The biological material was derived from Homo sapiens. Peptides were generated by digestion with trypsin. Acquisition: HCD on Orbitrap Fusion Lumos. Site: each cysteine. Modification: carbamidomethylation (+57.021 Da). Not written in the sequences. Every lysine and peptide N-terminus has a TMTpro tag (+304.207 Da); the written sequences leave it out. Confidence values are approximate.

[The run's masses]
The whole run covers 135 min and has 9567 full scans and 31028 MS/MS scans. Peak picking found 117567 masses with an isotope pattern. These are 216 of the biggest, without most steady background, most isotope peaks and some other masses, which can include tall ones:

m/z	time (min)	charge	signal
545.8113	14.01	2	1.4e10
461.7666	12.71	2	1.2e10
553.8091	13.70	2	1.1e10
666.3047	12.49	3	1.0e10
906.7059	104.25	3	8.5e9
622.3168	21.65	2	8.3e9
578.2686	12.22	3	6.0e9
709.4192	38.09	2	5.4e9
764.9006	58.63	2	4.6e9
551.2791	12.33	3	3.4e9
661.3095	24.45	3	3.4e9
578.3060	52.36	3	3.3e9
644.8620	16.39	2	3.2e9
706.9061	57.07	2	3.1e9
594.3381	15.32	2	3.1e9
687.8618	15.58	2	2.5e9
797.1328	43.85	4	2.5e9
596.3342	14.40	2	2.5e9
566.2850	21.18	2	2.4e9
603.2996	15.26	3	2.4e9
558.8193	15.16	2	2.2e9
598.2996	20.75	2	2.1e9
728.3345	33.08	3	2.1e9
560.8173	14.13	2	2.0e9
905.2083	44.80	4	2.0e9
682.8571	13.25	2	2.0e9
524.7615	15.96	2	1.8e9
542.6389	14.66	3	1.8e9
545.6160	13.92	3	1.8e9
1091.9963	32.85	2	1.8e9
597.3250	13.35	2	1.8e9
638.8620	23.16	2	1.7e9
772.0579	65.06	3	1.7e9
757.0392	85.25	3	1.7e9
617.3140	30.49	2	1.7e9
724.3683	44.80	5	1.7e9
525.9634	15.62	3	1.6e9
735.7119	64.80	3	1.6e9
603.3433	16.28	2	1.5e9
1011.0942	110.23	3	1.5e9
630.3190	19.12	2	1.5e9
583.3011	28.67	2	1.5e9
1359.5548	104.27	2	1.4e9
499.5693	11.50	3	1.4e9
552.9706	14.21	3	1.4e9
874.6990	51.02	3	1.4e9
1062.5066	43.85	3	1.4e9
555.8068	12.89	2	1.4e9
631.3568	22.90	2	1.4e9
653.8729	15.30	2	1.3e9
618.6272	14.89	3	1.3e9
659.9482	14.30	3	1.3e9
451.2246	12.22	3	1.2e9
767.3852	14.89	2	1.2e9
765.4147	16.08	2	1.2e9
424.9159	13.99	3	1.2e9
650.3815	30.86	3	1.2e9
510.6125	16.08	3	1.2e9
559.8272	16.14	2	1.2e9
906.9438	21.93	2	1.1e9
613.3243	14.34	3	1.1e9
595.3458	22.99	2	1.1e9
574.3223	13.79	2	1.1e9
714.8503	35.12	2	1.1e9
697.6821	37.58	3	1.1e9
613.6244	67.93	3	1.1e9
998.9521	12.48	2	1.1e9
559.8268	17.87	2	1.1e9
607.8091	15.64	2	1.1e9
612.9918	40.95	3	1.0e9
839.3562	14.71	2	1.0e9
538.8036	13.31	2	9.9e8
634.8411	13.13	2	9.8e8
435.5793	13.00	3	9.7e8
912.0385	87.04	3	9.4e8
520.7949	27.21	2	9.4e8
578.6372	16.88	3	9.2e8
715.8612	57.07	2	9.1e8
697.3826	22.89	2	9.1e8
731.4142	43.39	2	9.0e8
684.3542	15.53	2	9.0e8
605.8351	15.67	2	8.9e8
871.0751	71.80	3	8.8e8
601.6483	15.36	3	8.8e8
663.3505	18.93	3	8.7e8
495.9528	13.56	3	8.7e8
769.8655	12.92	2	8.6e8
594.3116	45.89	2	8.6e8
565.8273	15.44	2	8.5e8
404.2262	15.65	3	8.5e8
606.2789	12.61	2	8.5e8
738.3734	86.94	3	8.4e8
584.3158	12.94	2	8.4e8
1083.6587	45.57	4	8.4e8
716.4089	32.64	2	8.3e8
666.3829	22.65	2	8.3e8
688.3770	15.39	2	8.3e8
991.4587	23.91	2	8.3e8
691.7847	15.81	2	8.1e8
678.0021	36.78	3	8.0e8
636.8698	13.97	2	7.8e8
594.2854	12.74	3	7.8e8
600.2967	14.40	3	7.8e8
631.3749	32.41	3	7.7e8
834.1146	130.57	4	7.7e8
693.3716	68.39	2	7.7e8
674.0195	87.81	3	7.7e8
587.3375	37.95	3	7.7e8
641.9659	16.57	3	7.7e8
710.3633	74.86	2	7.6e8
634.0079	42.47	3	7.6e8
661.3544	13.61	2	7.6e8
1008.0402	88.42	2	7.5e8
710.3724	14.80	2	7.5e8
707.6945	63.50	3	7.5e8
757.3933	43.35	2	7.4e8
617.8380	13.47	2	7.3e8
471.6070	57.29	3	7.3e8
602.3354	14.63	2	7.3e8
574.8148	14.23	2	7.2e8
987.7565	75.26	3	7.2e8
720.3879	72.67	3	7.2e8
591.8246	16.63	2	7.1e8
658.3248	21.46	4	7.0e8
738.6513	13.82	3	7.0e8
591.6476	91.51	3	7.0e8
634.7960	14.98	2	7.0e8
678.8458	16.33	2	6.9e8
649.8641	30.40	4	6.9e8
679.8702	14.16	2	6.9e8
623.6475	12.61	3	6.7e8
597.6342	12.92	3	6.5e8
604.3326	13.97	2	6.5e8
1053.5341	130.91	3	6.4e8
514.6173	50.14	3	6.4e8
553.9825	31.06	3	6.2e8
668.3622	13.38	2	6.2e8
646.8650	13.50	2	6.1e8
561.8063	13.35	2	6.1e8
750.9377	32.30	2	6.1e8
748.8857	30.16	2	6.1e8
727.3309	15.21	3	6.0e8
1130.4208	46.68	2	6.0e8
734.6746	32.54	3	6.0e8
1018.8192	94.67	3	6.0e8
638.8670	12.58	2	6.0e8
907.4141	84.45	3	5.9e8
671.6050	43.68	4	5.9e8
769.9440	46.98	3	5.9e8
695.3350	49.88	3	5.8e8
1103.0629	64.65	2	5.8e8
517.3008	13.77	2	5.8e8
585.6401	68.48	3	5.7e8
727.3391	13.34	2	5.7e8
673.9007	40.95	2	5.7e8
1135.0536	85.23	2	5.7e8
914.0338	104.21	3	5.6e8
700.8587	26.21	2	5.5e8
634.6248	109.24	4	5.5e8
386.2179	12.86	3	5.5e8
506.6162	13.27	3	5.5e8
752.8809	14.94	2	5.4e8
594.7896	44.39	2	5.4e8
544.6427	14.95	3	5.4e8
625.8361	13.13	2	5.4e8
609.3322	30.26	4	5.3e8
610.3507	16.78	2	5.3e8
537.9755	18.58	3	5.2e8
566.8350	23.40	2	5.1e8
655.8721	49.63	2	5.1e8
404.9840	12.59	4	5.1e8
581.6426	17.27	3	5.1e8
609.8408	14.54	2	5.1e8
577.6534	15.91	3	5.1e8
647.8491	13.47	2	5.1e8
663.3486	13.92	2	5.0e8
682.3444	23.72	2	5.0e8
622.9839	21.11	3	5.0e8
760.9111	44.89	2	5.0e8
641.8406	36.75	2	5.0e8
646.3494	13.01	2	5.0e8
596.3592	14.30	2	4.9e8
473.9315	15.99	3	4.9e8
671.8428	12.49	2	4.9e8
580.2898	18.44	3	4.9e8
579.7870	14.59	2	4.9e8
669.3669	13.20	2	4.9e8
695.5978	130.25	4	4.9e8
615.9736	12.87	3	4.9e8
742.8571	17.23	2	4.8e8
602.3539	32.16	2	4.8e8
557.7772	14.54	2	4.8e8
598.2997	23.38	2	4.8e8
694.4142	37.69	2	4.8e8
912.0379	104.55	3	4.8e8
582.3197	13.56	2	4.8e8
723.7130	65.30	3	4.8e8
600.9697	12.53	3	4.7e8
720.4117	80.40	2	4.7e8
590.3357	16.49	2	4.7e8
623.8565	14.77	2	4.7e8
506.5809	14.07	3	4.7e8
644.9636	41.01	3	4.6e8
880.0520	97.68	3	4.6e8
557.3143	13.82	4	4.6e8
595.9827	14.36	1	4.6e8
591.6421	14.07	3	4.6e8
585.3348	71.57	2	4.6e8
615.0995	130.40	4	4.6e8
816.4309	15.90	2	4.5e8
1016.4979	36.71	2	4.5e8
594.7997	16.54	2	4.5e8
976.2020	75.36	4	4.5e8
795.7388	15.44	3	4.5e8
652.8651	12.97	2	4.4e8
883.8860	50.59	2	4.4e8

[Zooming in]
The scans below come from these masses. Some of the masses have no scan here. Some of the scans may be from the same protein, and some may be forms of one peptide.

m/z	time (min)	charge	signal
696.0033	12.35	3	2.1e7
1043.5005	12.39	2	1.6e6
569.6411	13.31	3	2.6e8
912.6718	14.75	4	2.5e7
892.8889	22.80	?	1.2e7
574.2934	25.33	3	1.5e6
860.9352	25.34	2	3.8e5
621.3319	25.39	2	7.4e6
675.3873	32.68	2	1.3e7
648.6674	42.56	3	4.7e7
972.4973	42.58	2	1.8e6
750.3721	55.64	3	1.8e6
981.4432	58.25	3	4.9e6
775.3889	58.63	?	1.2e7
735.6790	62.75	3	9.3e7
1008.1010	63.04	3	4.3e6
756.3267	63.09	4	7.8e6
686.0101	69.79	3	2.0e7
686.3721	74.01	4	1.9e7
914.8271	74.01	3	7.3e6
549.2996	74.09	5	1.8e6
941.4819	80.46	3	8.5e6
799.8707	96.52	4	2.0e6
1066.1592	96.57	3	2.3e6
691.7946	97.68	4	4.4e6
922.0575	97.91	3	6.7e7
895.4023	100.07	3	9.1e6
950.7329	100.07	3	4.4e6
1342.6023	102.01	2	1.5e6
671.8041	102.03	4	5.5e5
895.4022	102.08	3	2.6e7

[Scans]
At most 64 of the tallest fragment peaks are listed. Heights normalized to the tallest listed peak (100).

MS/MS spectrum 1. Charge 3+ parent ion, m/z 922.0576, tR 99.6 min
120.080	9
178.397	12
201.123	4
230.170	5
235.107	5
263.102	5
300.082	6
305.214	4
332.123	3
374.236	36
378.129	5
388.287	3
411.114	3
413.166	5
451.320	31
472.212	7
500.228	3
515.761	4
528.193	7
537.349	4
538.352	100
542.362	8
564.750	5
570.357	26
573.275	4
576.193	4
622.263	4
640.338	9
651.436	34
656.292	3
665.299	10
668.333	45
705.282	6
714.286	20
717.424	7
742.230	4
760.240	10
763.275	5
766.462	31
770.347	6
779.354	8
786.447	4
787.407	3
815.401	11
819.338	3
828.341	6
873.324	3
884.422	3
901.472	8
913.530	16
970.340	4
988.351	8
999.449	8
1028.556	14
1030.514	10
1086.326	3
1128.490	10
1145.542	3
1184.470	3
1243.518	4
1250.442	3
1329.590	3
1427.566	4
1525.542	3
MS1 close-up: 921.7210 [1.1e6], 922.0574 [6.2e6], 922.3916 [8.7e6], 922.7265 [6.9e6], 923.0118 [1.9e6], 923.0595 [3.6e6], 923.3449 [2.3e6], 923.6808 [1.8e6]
Explained peaks:
- y1 +K, 451.320
- y2 +S, 538.352
- y3 +I, 651.436
- y4 +D, 766.462
- y5 +F, 913.530
- y6 +D, 1028.556
- b1 +S(ph), 472.212
- b3 +PV, 668.333
- b4 +F, 815.401
- b3-H3PO4, 570.357
- b4-H3PO4, 717.424
- b5-H3PO4, 884.422
- b6-H3PO4, 999.449
- b7-H3PO4, 1128.490
- b8-H3PO4, 1243.518
- b10-H3PO4, 1525.542
- a3, 640.338
- a4, 787.407
- int(IS), 201.123
- int(DF-CO), 235.107
- int(DF), 263.102
- int(DFD), 378.129
- immonium F, 120.080
- whole tag, 305.214
ID: S(ph)PVFS(ph)DEDS(ph)DLDFDISK
Confidence in the match: near certain
Also possible: nothing close
Protein: U3 small nucleolar ribonucleoprotein protein MPP10 (MPHOSPH10, O00566)

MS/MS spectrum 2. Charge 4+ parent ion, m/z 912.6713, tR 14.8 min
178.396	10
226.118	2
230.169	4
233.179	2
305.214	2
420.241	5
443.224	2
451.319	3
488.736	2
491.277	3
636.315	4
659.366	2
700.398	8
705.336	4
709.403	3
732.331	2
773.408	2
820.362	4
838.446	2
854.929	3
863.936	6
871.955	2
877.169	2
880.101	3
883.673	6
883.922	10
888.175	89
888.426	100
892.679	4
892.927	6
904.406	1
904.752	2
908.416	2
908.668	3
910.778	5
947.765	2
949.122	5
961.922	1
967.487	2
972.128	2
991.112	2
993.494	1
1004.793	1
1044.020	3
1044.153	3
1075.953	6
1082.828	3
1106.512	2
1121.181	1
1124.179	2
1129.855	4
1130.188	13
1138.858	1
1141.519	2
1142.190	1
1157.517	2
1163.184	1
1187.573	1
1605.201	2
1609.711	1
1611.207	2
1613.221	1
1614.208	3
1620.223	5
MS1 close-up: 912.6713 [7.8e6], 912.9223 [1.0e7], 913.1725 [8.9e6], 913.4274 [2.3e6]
Explained peaks:
- y1 +K, 451.319
- y3 +EE, 709.403
- y4 +E, 838.446
- y5 +E, 967.487
- y6^2 +K, 700.398
- y9^2 +NND, 871.955
- y12^2 +GGE, 993.494
- y13^2 +T, 1044.020
- y16^2 +GTE, 1187.573
- y19^3 +REA, 910.778
- y20^3 +D, 949.122
- y21^3 +S(ph), 1004.793
- b1 +D, 420.241
- b3 +TD, 636.315
- b4-H3PO4, 705.336
- b5-H3PO4, 820.362
- b6-H3PO4^2, 488.736
- b11-H3PO4^2, 732.331
- b18-H3PO4^2, 1075.953
- precursor-H3PO4^4, 888.175
- precursor-NH3^4, 908.416
- whole tag, 305.214
- precursor-H3PO4^4 M+1, 888.426
- precursor-NH3^4 M+1, 908.668
ID: DTDS(ph)DREAGTETGGENNDKEEEEK
Confidence in the match: very likely
Also possible: nothing close
Protein: Histone-lysine N-methyltransferase EZH2 (EZH2, Q15910)

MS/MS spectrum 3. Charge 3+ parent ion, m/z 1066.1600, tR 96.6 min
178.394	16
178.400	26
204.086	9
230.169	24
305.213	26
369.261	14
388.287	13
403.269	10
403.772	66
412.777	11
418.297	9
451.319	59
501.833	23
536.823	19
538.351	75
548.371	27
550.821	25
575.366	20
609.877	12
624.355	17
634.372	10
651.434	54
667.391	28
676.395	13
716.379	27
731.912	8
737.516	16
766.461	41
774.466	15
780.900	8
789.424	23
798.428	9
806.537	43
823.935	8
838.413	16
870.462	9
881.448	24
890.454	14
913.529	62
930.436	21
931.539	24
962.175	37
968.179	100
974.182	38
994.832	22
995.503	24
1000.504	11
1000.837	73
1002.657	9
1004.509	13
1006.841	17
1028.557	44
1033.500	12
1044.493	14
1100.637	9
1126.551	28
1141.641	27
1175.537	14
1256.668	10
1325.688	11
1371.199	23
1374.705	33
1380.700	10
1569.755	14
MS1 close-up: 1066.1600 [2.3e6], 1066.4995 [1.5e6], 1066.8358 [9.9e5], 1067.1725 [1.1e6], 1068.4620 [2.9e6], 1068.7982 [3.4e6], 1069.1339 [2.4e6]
Relative to scan 1, this peptide measures about 432.31 Da heavier. Recurring here: that scan's y1, y2, y3, y4, y5 and y6. Shifted by that mass: that scan's b3 to 1100.637 (b4 here).
Explained peaks:
- y1 +K, 451.319
- y2 +S, 538.351
- y3 +I, 651.434
- y4 +D, 766.461
- y5 +F, 913.529
- y6 +D, 1028.557
- y7 +L, 1141.641
- y8 +D, 1256.668
- b1 +K, 737.516
- b1^2, 369.261
- b4 +S(ph)PV, 1100.637
- b4^2, 550.821
- b5^2 +F, 624.355
- y9-H3PO4, 1325.688
- y11-H3PO4, 1569.755
- b2-H3PO4, 806.537
- b2-H3PO4^2, 403.772
- b4-H3PO4, 1002.657
- b4-H3PO4^2, 501.833
- b5-H3PO4^2, 575.366
- b7-H3PO4^2, 716.379
- b8-H3PO4^2, 780.900
- b9-H3PO4^2, 838.413
- precursor-H3PO4^3, 1033.500
- whole tag, 305.213
ID: KS(ph)PVFS(ph)DEDS(ph)DLDFDISK
Confidence in the match: near certain
Also possible: nothing close
Protein: U3 small nucleolar ribonucleoprotein protein MPP10 (MPHOSPH10, O00566)

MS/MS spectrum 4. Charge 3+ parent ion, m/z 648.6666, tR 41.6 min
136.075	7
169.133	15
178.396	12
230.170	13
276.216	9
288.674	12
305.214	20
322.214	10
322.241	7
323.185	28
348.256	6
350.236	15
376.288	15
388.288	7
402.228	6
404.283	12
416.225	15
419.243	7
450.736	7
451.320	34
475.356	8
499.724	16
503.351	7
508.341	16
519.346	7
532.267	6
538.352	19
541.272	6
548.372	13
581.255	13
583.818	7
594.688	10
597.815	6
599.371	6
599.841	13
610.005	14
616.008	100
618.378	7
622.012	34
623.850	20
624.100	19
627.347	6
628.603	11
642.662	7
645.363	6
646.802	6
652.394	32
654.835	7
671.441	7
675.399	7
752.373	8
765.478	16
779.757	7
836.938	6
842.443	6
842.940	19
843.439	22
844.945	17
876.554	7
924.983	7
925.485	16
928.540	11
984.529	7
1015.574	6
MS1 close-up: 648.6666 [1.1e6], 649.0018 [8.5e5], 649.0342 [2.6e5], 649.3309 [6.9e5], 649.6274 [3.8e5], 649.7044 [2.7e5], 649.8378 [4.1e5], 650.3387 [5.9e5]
Explained peaks:
- y1 +K, 451.320
- y2 +S, 538.352
- y3 +N, 652.394
- y4 +I, 765.478
- y5 +Y, 928.540
- y6 +S, 1015.574
- b2^2 +RD, 288.674
- b7^2, 646.802
- b3-H3PO4, 645.363
- b3-H3PO4^2, 323.185
- b4-H3PO4^2, 416.225
- b5-H2O^2, 499.724
- b6-H3PO4^2, 541.272
- b6-H2O^2, 581.255
- b7-H3PO4^2, 597.815
- b8-H3PO4^2, 654.835
- precursor-H3PO4^3, 616.008
- precursor-H2O^3, 642.662
- immonium Y, 136.075
- whole tag, 305.214
ID: RDS(ph)WSYINSK
Confidence in the match: near certain
Also possible: nothing close
Protein: Integrin alpha-4 (ITGA4, P13612)

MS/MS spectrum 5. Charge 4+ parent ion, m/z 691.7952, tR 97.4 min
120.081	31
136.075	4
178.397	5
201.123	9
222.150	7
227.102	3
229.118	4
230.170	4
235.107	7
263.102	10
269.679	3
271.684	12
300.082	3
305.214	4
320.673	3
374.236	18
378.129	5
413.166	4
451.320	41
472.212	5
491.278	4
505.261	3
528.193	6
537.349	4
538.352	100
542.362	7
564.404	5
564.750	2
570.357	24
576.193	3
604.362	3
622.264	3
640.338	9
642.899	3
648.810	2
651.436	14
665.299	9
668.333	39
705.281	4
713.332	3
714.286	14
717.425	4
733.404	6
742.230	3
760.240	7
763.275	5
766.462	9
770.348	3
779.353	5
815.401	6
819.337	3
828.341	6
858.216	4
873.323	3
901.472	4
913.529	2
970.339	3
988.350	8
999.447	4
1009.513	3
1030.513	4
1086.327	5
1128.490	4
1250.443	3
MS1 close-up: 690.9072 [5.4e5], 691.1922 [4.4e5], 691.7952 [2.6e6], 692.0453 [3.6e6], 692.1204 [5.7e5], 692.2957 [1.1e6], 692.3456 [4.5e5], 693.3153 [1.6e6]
Same neutral mass as scan 1, at another charge, but 2 min earlier. The peaks in common include that scan's b1, b3, b4, y1, y2, y3, y4 and y5.
Explained peaks:
- y1 +K, 451.320
- y2 +S, 538.352
- y2^2, 269.679
- y3 +I, 651.436
- y4 +D, 766.462
- y5 +F, 913.529
- b1 +S(ph), 472.212
- b3 +PV, 668.333
- b4 +F, 815.401
- b3-H3PO4, 570.357
- b4-H3PO4, 717.425
- b6-H3PO4, 999.447
- b7-H3PO4, 1128.490
- a3, 640.338
- int(IS), 201.123
- int(DL), 229.118
- int(DF-CO), 235.107
- int(DF), 263.102
- int(DFD), 378.129
- immonium F, 120.081
- whole tag, 305.214
ID: S(ph)PVFS(ph)DEDS(ph)DLDFDISK
Confidence in the match: near certain
Also possible: nothing close
Protein: U3 small nucleolar ribonucleoprotein protein MPP10 (MPHOSPH10, O00566)

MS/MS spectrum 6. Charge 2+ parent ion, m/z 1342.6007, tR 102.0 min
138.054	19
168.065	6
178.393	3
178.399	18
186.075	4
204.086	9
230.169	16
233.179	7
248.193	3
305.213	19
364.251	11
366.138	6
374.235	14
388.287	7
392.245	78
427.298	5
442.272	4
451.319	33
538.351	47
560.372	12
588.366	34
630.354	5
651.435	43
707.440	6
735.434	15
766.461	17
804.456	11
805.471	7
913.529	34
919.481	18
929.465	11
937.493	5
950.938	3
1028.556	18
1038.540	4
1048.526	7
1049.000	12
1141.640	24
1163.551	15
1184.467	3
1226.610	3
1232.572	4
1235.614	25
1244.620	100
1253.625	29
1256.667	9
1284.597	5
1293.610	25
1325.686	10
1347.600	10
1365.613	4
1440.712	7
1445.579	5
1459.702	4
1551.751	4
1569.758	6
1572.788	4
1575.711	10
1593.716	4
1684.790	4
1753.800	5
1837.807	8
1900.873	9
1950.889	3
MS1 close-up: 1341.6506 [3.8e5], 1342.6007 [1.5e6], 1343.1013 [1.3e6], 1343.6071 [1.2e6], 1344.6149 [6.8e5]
Against scan 1, this peptide measures about 79.96 Da lighter. Recurring here: that scan's y1, y2, y3, y4, y5 and y6. Moved by the same mass: that scan's b1 to 392.245, b3 to 588.366, b4 to 735.434.
Explained peaks:
- y1 +K, 451.319
- y2 +S, 538.351
- y3 +I, 651.435
- y4 +D, 766.461
- y5 +F, 913.529
- y6 +D, 1028.556
- y7 +L, 1141.640
- y8 +D, 1256.667
- b1 +S, 392.245
- b3 +PV, 588.366
- b4 +F, 735.434
- y9-H3PO4, 1325.686
- y10-H3PO4, 1440.712
- y11-H3PO4, 1569.758
- y12-H3PO4, 1684.790
- b5-H3PO4, 804.456
- b6-H3PO4, 919.481
- b7-H3PO4, 1048.526
- b8-H3PO4, 1163.551
- b10-H3PO4, 1445.579
- a1, 364.251
- a3, 560.372
- a4, 707.440
- precursor-H3PO4^2, 1293.610
- whole tag, 305.213
ID: SPVFS(ph)DEDS(ph)DLDFDISK
Confidence in the match: near certain
Also possible: nothing close
Protein: U3 small nucleolar ribonucleoprotein protein MPP10 (MPHOSPH10, O00566)

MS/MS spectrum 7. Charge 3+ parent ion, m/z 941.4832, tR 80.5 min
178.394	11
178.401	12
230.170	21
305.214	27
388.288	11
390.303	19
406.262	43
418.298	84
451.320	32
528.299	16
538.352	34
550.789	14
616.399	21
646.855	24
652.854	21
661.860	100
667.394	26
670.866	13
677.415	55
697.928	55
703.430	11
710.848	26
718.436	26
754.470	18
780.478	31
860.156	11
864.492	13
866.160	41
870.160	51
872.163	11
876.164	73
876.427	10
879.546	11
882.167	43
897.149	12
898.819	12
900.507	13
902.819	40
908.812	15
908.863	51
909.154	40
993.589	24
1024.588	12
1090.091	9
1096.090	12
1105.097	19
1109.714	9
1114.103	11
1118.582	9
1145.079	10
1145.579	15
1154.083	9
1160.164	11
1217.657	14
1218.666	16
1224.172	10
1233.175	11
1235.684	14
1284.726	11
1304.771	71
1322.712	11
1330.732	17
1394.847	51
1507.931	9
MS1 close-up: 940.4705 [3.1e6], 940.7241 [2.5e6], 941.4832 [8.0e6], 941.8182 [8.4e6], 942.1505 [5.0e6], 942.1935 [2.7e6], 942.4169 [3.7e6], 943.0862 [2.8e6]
Explained peaks:
- y1 +K, 451.320
- y2 +S, 538.352
- y3 +E, 667.394
- y4 +L, 780.478
- y5 +V, 879.546
- y6 +N, 993.589
- y9 +PTI, 1304.771
- b1 +L, 418.298
- y18-H3PO4^2, 1154.083
- b7-H3PO4^2, 528.299
- b10-H3PO4^2, 710.848
- a1, 390.303
- whole tag, 305.214
ID: LPNNS(ph)SRPST(ph)PTINVLESK
Confidence in the match: long shot
Also possible: LPNNSS(ph)RPST(ph)PTINVLESK (long shot); LPNNS(ph)SRPS(ph)TPTINVLESK (long shot); LPNNSS(ph)RPS(ph)TPTINVLESK (long shot)
These differ only in where the modification sits.
Protein: Histone-lysine N-methyltransferase EZH2 (EZH2, Q15910)

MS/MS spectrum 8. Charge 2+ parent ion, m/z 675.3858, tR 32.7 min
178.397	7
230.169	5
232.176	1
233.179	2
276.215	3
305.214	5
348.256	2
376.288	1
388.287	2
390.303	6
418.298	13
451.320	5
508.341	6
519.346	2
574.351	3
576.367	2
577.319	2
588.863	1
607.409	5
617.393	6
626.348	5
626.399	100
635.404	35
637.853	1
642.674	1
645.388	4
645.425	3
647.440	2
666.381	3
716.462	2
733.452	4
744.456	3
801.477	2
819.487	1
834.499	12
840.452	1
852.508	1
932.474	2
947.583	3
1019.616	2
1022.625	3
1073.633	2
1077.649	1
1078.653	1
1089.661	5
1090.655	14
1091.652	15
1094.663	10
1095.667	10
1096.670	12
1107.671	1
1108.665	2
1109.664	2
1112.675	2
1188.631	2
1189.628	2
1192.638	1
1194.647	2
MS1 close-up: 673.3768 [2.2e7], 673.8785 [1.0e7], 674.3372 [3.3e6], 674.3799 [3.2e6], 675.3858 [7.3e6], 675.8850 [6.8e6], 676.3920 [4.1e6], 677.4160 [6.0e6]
Explained peaks:
- y1 +K, 451.320
- y2 +G, 508.341
- y3 +V, 607.409
- y6 +TGS(ph), 932.474
- b1 +I, 418.298
- b2 +T, 519.346
- b3 +G, 576.367
- y5-H3PO4, 733.452
- y6-H3PO4, 834.499
- b4-H3PO4, 645.388
- b5-H3PO4, 744.456
- b6-H3PO4, 801.477
- a1, 390.303
- precursor-H3PO4^2, 626.399
- precursor-H2O^2, 666.381
- whole tag, 305.214
ID: ITGS(ph)VGK
Confidence in the match: near certain
Also possible: nothing close
Protein: Intermembrane lipid transfer protein VPS13C (VPS13C, Q709C8)

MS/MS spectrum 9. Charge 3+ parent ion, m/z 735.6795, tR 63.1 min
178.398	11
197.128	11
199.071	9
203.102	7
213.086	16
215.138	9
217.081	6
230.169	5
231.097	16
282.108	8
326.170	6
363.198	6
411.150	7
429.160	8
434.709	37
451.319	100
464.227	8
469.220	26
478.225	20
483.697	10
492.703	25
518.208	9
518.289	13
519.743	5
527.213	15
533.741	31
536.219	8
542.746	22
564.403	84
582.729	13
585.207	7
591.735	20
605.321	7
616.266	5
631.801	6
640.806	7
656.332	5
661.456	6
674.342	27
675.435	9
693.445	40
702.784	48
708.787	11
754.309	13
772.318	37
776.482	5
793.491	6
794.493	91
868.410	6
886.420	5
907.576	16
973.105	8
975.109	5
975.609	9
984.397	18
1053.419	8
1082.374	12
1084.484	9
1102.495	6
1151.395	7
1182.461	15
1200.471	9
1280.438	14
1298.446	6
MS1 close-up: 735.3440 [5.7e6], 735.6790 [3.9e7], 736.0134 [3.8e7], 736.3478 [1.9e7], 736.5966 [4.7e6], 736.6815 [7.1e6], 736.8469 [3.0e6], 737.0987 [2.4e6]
Explained peaks:
- y1 +K, 451.319
- y2 +L, 564.403
- y3 +E, 693.445
- y4 +T, 794.493
- y5 +I, 907.576
- b3 +S(ph)GS, 616.266
- b7, 1082.374
- b9 +SE, 1298.446
- y3-H2O, 675.435
- y4-H2O, 776.482
- b3-H3PO4, 518.289
- b4-H3PO4, 605.321
- b5-H3PO4, 772.318
- b7-H3PO4, 984.397
- b8-H2O, 1151.395
- b9-H3PO4, 1200.471
- b9-H2O, 1280.438
- int(IT-H2O), 197.128
- int(SE-H2O), 199.071
- int(TE-CO), 203.102
- int(PD), 213.086
- int(IT), 215.138
- int(SE), 217.081
- int(TE), 231.097
- int(PDSE), 429.160
ID: S(ph)GSSS(ph)PDSEITELK
Confidence in the match: toss-up
Also possible: SGS(ph)SS(ph)PDSEITELK (toss-up)
These differ only in where the modification sits.
Protein: CTP synthase 1 (CTPS1, P17812)

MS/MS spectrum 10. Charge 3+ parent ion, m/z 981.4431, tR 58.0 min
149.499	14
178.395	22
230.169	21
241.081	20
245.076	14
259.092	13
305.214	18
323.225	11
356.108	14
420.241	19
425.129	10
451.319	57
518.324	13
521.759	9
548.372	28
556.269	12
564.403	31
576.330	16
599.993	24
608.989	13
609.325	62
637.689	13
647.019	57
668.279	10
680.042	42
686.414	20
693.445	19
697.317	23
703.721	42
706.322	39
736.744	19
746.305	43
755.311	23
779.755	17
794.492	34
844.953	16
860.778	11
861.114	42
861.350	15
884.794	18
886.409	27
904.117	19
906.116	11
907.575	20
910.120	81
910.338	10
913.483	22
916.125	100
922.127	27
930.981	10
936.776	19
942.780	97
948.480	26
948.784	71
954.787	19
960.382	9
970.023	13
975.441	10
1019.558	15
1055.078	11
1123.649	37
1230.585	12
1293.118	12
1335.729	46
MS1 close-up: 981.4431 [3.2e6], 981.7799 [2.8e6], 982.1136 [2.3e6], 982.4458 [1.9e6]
Explained peaks:
- y1 +K, 451.319
- y2 +L, 564.403
- y3 +E, 693.445
- y4 +T, 794.492
- y5 +I, 907.575
- y7 +SE, 1123.649
- y9 +PD, 1335.729
- b1 +D, 420.241
- b5, 886.409
- b6^2 +R, 521.759
- b13^2, 910.338
- b7-H3PO4^2, 556.269
- b9-H3PO4^2, 668.279
- b11-H3PO4^2, 755.311
- b13-H3PO4^2, 861.350
- precursor-H3PO4^3, 948.784
- precursor-H2O^3, 975.441
- whole tag, 305.214
ID: DTYSDRS(ph)GS(ph)SSPDSEITELK
Confidence in the match: toss-up
Also possible: DTYSDRS(ph)GSSS(ph)PDSEITELK (long shot); DTYSDRS(ph)GSS(ph)SPDSEITELK (long shot)
These differ only in where the modification sits.
Protein: CTP synthase 1 (CTPS1, P17812)

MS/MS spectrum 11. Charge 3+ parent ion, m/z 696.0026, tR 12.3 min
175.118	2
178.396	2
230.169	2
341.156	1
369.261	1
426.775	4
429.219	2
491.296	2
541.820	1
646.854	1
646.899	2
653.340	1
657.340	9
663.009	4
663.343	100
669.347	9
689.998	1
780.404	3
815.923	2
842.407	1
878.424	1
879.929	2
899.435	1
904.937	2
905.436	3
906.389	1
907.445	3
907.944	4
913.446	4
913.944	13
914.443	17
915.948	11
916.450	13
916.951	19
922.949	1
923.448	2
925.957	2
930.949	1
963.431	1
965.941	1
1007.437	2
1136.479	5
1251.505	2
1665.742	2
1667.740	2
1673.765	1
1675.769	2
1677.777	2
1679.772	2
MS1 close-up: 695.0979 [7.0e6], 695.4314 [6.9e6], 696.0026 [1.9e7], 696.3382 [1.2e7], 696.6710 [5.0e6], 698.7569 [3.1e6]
Explained peaks:
- y1 +R, 175.118
- b1^2 +K, 369.261
- b2^2 +D, 426.775
- b3^2 +E, 491.296
- b4^2 +T, 541.820
- b9^2, 780.404
- b10^2 +A, 815.923
- y4-H3PO4, 429.219
- y9-H3PO4, 906.389
- y10-H3PO4, 1007.437
- y11-H3PO4, 1136.479
- y12-H3PO4, 1251.505
- precursor-H3PO4^3, 663.343
- precursor-H2O^3, 689.998
ID: KDETSSSSEANS(ph)R
Confidence in the match: near certain
Also possible: nothing close
Protein: Histone-lysine N-methyltransferase EZH2 (EZH2, Q15910)

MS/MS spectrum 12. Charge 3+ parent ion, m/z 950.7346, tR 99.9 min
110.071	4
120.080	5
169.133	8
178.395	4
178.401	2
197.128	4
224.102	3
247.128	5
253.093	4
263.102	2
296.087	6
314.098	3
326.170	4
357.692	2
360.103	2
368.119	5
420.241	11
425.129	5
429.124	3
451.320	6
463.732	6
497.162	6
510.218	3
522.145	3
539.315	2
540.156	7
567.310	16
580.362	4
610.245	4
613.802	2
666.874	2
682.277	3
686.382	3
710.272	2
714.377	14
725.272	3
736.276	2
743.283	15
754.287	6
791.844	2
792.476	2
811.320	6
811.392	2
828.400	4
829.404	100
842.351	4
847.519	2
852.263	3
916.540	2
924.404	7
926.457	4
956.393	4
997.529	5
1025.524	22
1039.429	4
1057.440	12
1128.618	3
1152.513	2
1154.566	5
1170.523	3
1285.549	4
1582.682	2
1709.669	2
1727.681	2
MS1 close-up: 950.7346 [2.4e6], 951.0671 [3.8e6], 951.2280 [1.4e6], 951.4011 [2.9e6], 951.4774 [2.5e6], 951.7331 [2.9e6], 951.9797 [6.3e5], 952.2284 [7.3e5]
Explained peaks:
- y2 +LD, 247.128
- y6, 743.283
- y7 +V, 842.351
- y8 +N, 956.393
- y9 +T, 1057.440
- y10 +I, 1170.523
- y11 +D, 1285.549
- b1 +D, 420.241
- b2 +F, 567.310
- b3 +F, 714.377
- b4 +D, 829.404
- b5 +P, 926.457
- b6 +V, 1025.524
- b7 +E, 1154.566
- y6-H2O, 725.272
- y9-H2O, 1039.429
- y10-H2O, 1152.513
- y15-H3PO4, 1727.681
- b4-H2O, 811.392
- b11-H3PO4, 1582.682
- a2, 539.315
- a3, 686.382
- a6, 997.529
- int(PV-CO), 169.133
- int(PV), 197.128
- int(HD), 253.093
- int(FD), 263.102
- int(PVE), 326.170
- int(DED), 360.103
- int(HDD), 368.119
- int(HDDE), 497.162
- immonium H, 110.071
- immonium F, 120.080
ID: DFFDPVES(ph)DEDITNVHDDELD
Confidence in the match: near certain
Also possible: nothing close
Protein: U3 small nucleolar ribonucleoprotein protein MPP10 (MPHOSPH10, O00566)

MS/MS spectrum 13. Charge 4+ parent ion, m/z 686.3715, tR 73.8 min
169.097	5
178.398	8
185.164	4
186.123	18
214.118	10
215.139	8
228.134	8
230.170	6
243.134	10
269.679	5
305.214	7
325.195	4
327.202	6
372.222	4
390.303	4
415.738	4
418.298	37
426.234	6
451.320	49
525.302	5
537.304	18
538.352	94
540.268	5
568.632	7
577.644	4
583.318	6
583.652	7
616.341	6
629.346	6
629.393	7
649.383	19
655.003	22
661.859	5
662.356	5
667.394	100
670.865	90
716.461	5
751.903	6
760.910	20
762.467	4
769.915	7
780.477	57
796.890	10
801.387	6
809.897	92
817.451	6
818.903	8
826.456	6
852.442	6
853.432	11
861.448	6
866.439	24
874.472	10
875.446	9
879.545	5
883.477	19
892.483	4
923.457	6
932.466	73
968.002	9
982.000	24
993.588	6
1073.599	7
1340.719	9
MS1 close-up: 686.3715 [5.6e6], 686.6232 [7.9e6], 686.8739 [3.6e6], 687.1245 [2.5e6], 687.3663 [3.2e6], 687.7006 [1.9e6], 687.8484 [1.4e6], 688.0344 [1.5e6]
Explained peaks:
- y1 +K, 451.320
- y2 +S, 538.352
- y2^2, 269.679
- y3 +E, 667.394
- y4 +L, 780.477
- y5 +V, 879.545
- y6 +N, 993.588
- b1 +L, 418.298
- b3 +PN, 629.393
- b7, 1073.599
- b7^2, 537.304
- b9^2 +PS, 629.346
- b12^2 +T(ph)PT, 818.903
- b13^2 +I, 875.446
- b14^2 +N, 932.466
- b15^2 +V, 982.000
- y3-H2O, 649.383
- y3-H2O^2, 325.195
- y4-H2O, 762.467
- b10-H3PO4, 1340.719
- b10-H3PO4^2, 670.865
- b12-H3PO4^2, 769.915
- b12-H2O^2, 809.897
- b13-H3PO4^2, 826.456
- b13-H2O^2, 866.439
- b14-H3PO4^2, 883.477
- b14-H2O^2, 923.457
- a1, 390.303
- int(NV-CO), 186.123
- int(NV), 214.118
- int(TI), 215.139
- int(IN), 228.134
- int(LE), 243.134
- int(INV), 327.202
- int(PTIN), 426.234
- int(PTINV), 525.302
- whole tag, 305.214
ID: LPNNSSRPST(ph)PTINVLESK
Confidence in the match: very likely
Also possible: LPNNSSRPS(ph)TPTINVLESK (long shot)
These differ only in where the modification sits.
Protein: Histone-lysine N-methyltransferase EZH2 (EZH2, Q15910)

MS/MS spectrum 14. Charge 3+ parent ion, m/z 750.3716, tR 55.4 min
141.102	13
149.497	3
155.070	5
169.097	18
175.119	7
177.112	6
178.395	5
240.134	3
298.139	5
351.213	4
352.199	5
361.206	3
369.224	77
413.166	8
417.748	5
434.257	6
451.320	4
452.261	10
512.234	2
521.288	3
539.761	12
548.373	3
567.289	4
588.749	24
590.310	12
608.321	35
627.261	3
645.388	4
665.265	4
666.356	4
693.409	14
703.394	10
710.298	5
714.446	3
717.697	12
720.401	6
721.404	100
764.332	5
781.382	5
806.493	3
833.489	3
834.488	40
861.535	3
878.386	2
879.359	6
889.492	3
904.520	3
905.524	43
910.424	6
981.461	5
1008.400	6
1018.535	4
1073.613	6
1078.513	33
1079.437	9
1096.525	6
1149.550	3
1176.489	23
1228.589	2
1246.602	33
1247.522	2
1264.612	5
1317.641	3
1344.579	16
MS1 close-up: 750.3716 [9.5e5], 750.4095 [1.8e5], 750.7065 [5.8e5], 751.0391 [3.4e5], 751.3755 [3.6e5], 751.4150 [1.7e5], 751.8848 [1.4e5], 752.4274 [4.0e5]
Explained peaks:
- y1 +R, 175.119
- y3 +PP, 369.224
- y5 +DT(ph), 665.265
- y6 +V, 764.332
- y7 +D, 879.359
- y8 +E, 1008.400
- y9 +A, 1079.437
- y10 +P, 1176.489
- y10^2, 588.749
- y11 +A, 1247.522
- y12 +P, 1344.579
- b1 +E, 434.257
- b2 +S, 521.288
- b3 +S, 608.321
- b4 +I, 721.404
- b5 +I, 834.488
- b6 +A, 905.524
- b8 +PA, 1073.613
- y3-H2O, 351.213
- y3-NH3, 352.199
- y4-H3PO4, 452.261
- y5-H3PO4, 567.289
- y6-H3PO4, 666.356
- y7-H3PO4, 781.382
- y8-H3PO4, 910.424
- y9-H3PO4, 981.461
- y10-H3PO4, 1078.513
- y10-H3PO4^2, 539.761
- y11-H3PO4, 1149.550
- y12-H3PO4, 1246.602
- y13-H3PO4, 1317.641
- b3-H2O, 590.310
- b4-H2O, 703.394
- a4, 693.409
- a5, 806.493
- int(AP-CO), 141.102
- int(AP), 169.097
- int(APA), 240.134
- int(PAE), 298.139
- int(PAED), 413.166
- int(PAEDV), 512.234
- int(PAEDVD), 627.261
ID: ESSIIAPAPAEDVDT(ph)PPR
Confidence in the match: near certain
Also possible: nothing close
Protein: Histone-lysine N-methyltransferase EZH2 (EZH2, Q15910)

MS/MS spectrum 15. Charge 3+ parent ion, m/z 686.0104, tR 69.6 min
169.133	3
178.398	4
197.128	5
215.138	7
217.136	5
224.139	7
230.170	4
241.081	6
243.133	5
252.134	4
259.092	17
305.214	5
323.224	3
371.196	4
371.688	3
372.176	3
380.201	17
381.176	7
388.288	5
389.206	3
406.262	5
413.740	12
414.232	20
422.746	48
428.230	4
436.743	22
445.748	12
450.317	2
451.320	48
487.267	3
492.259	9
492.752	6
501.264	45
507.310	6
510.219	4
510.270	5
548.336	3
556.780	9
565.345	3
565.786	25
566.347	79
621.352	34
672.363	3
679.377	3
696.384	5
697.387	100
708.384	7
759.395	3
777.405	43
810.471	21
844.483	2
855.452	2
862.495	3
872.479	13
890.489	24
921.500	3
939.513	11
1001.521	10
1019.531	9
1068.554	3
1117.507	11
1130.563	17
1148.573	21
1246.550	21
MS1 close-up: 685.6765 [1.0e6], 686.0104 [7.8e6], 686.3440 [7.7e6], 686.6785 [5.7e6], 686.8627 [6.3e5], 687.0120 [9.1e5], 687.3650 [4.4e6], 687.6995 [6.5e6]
Explained peaks:
- y1 +K, 451.320
- y2 +D, 566.347
- y3 +M, 697.387
- y4 +I, 810.471
- y5 +E, 939.513
- y6 +E, 1068.554
- b1 +T, 406.262
- b2 +T, 507.310
- b3 +N, 621.352
- b4 +S, 708.384
- b7 +S(ph)LE, 1117.507
- b8 +E, 1246.550
- y2-H2O, 548.336
- y3-H2O, 679.377
- y5-H2O, 921.500
- b5-H3PO4, 777.405
- b6-H3PO4, 890.489
- b7-H3PO4, 1019.531
- b8-H3PO4, 1148.573
- int(LE-CO), 215.138
- int(EE-H2O), 241.081
- int(LE), 243.133
- int(EE), 259.092
- int(LEE), 372.176
- whole tag, 305.214
ID: TTNSS(ph)LEEIMDK
Confidence in the match: very likely
Also possible: nothing close
Protein: Intermembrane lipid transfer protein VPS13C (VPS13C, Q709C8)

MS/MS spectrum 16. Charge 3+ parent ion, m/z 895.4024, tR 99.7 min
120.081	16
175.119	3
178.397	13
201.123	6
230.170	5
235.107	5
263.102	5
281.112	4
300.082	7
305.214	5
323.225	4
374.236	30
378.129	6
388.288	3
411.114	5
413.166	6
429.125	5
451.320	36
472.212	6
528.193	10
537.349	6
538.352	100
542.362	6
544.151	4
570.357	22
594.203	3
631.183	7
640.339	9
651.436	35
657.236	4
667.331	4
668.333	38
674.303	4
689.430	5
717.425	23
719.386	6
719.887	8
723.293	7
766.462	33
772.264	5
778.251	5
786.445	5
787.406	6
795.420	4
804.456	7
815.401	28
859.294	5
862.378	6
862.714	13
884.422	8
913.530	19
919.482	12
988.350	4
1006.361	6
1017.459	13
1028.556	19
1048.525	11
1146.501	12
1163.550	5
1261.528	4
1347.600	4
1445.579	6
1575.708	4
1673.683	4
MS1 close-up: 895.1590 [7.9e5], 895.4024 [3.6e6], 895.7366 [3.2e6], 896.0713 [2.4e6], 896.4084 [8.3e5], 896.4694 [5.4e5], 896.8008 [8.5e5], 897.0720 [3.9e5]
Same neutral mass as scan 6, in a different charge state, but 2 min earlier. A modification may sit on another residue here, which would move the fragments between the two sites. The peaks in common include scan 6's y1, y2, y3, y4, y5 and y6.
Explained peaks:
- y1 +K, 451.320
- y2 +S, 538.352
- y3 +I, 651.436
- y4 +D, 766.462
- y5 +F, 913.530
- y6 +D, 1028.556
- b1 +S(ph), 472.212
- b3 +PV, 668.333
- b4 +F, 815.401
- b6 +SD, 1017.459
- b7 +E, 1146.501
- b8 +D, 1261.528
- b3-H3PO4, 570.357
- b4-H3PO4, 717.425
- b5-H3PO4, 804.456
- b5-H2O, 884.422
- b6-H3PO4, 919.482
- b7-H3PO4, 1048.525
- b8-H3PO4, 1163.550
- b10-H3PO4, 1445.579
- b12-H3PO4, 1673.683
- a3, 640.339
- a4, 787.406
- int(IS), 201.123
- int(FS), 235.107
- int(DF), 263.102
- int(DFD), 378.129
- immonium F, 120.081
- whole tag, 305.214
ID: S(ph)PVFSDEDS(ph)DLDFDISK
Confidence in the match: near certain
Also possible: nothing close
Protein: U3 small nucleolar ribonucleoprotein protein MPP10 (MPHOSPH10, O00566)

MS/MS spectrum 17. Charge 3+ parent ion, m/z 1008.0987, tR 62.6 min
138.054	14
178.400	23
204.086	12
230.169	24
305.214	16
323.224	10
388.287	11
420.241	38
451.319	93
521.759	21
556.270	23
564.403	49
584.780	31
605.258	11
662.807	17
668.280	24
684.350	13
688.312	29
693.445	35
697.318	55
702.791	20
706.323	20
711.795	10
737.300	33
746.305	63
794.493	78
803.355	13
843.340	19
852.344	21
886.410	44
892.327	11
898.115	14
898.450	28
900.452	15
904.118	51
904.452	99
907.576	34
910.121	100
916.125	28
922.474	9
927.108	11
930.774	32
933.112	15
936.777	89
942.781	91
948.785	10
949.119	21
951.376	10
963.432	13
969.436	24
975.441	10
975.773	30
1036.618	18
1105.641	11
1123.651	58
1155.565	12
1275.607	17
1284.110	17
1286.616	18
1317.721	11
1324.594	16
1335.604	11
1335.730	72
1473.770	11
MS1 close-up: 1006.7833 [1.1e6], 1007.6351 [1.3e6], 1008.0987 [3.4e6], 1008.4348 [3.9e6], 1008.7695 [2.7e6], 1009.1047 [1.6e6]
Explained peaks:
- y1 +K, 451.319
- y2 +L, 564.403
- y3 +E, 693.445
- y4 +T, 794.493
- y5 +I, 907.576
- y6 +E, 1036.618
- y7 +S, 1123.651
- y9 +PD, 1335.730
- b1 +D, 420.241
- b3 +TY, 684.350
- b5 +SD, 886.410
- b6^2 +R, 521.759
- b7^2 +S(ph), 605.258
- y7-H2O, 1105.641
- y9-H2O, 1317.721
- b7-H3PO4^2, 556.270
- b8-H3PO4^2, 584.780
- b9-H3PO4^2, 668.280
- b10-H3PO4^2, 711.795
- precursor-H3PO4^3, 975.441
- whole tag, 305.214
- precursor-H3PO4^3 M+1, 975.773
ID: DTYSDRS(ph)GS(ph)SS(ph)PDSEITELK
Confidence in the match: very likely
Also possible: DTYSDRS(ph)GSS(ph)S(ph)PDSEITELK (long shot)
These differ only in where the modification sits.
Protein: CTP synthase 1 (CTPS1, P17812)

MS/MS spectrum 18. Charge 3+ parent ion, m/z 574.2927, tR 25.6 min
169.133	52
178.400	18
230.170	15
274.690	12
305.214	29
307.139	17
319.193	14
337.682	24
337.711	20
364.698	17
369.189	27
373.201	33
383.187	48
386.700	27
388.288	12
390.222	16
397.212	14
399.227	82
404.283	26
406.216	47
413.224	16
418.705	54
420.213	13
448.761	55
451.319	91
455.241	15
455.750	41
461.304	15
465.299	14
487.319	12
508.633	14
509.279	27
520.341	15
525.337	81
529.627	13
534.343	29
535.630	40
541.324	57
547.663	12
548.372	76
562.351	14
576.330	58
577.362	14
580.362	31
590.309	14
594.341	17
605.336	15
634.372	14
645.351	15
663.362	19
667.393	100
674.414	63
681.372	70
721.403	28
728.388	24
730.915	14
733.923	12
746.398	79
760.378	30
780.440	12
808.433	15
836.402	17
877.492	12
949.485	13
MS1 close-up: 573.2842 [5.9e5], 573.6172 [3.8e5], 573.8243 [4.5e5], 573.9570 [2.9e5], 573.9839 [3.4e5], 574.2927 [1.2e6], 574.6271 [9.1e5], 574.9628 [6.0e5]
Explained peaks:
- y1 +K, 451.319
- y4^2 +PGS(ph), 386.700
- b2 +YH, 605.336
- b3^2 +C, 383.187
- b4 +A, 836.402
- b4^2, 418.705
- b5 +I, 949.485
- y2-H3PO4, 520.341
- y3-H3PO4, 577.362
- y4-H3PO4, 674.414
- y4-H3PO4^2, 337.711
- whole tag, 305.214
ID: YHCAIPGS(ph)K
Confidence in the match: very likely
Also possible: nothing close
Protein: Intermembrane lipid transfer protein VPS13C (VPS13C, Q709C8)

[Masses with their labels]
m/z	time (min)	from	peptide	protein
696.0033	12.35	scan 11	KDETSSSSEANS(ph)R	EZH2
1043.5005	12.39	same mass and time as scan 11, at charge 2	KDETSSSSEANS(ph)R	EZH2
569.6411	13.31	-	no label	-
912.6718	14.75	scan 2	DTDS(ph)DREAGTETGGENNDKEEEEK	EZH2
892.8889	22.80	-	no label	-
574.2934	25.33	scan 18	YHCAIPGS(ph)K	VPS13C
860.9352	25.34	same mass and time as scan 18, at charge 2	YHCAIPGS(ph)K	VPS13C
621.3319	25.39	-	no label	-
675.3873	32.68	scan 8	ITGS(ph)VGK	VPS13C
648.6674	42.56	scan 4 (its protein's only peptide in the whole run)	RDS(ph)WSYINSK	ITGA4 (rests on one peptide)
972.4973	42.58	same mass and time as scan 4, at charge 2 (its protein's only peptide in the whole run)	RDS(ph)WSYINSK	ITGA4 (rests on one peptide)
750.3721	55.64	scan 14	ESSIIAPAPAEDVDT(ph)PPR	EZH2
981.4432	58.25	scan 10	DTYSDRS(ph)GS(ph)SSPDSEITELK (site uncertain)	CTPS1
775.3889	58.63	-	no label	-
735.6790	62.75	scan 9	S(ph)GSSS(ph)PDSEITELK (site uncertain)	CTPS1
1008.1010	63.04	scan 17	DTYSDRS(ph)GS(ph)SS(ph)PDSEITELK (site uncertain)	CTPS1
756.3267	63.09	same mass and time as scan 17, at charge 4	DTYSDRS(ph)GS(ph)SS(ph)PDSEITELK (site uncertain)	CTPS1
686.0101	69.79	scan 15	TTNSS(ph)LEEIMDK	VPS13C
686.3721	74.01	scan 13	LPNNSSRPST(ph)PTINVLESK (site uncertain)	EZH2
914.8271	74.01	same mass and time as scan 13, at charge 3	LPNNSSRPST(ph)PTINVLESK (site uncertain)	EZH2
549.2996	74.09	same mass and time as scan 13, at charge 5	LPNNSSRPST(ph)PTINVLESK (site uncertain)	EZH2
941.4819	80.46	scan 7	LPNNS(ph)SRPST(ph)PTINVLESK (site uncertain)	EZH2
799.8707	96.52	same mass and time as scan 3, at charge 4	KS(ph)PVFS(ph)DEDS(ph)DLDFDISK	MPHOSPH10
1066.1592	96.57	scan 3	KS(ph)PVFS(ph)DEDS(ph)DLDFDISK	MPHOSPH10
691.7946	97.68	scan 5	S(ph)PVFS(ph)DEDS(ph)DLDFDISK	MPHOSPH10
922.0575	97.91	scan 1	S(ph)PVFS(ph)DEDS(ph)DLDFDISK	MPHOSPH10
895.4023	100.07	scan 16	S(ph)PVFSDEDS(ph)DLDFDISK	MPHOSPH10
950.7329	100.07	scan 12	DFFDPVES(ph)DEDITNVHDDELD	MPHOSPH10
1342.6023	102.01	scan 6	SPVFS(ph)DEDS(ph)DLDFDISK	MPHOSPH10
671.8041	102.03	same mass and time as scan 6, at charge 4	SPVFS(ph)DEDS(ph)DLDFDISK	MPHOSPH10
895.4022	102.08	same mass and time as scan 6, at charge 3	SPVFS(ph)DEDS(ph)DLDFDISK	MPHOSPH10

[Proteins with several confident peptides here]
- Scans 1, 3, 5, 6, 12 and 16: 3 peptides of U3 small nucleolar ribonucleoprotein protein MPP10 (MPHOSPH10, O00566). These scans cover residues 162-179 and 268-288 of its 681 residues.
- Scans 2, 7, 11, 13 and 14: 4 peptides of Histone-lysine N-methyltransferase EZH2 (EZH2, Q15910). These scans cover residues 358-413 and 473-490 of its 746 residues.
- Scans 8, 15 and 18: 3 peptides of Intermembrane lipid transfer protein VPS13C (VPS13C, Q709C8). These scans cover residues 733-744, 3481-3487 and 3634-3642 of its 3753 residues.
- Scans 9, 10 and 17: 2 peptides of CTP synthase 1 (CTPS1, P17812). These scans cover residues 565-584 of its 591 residues.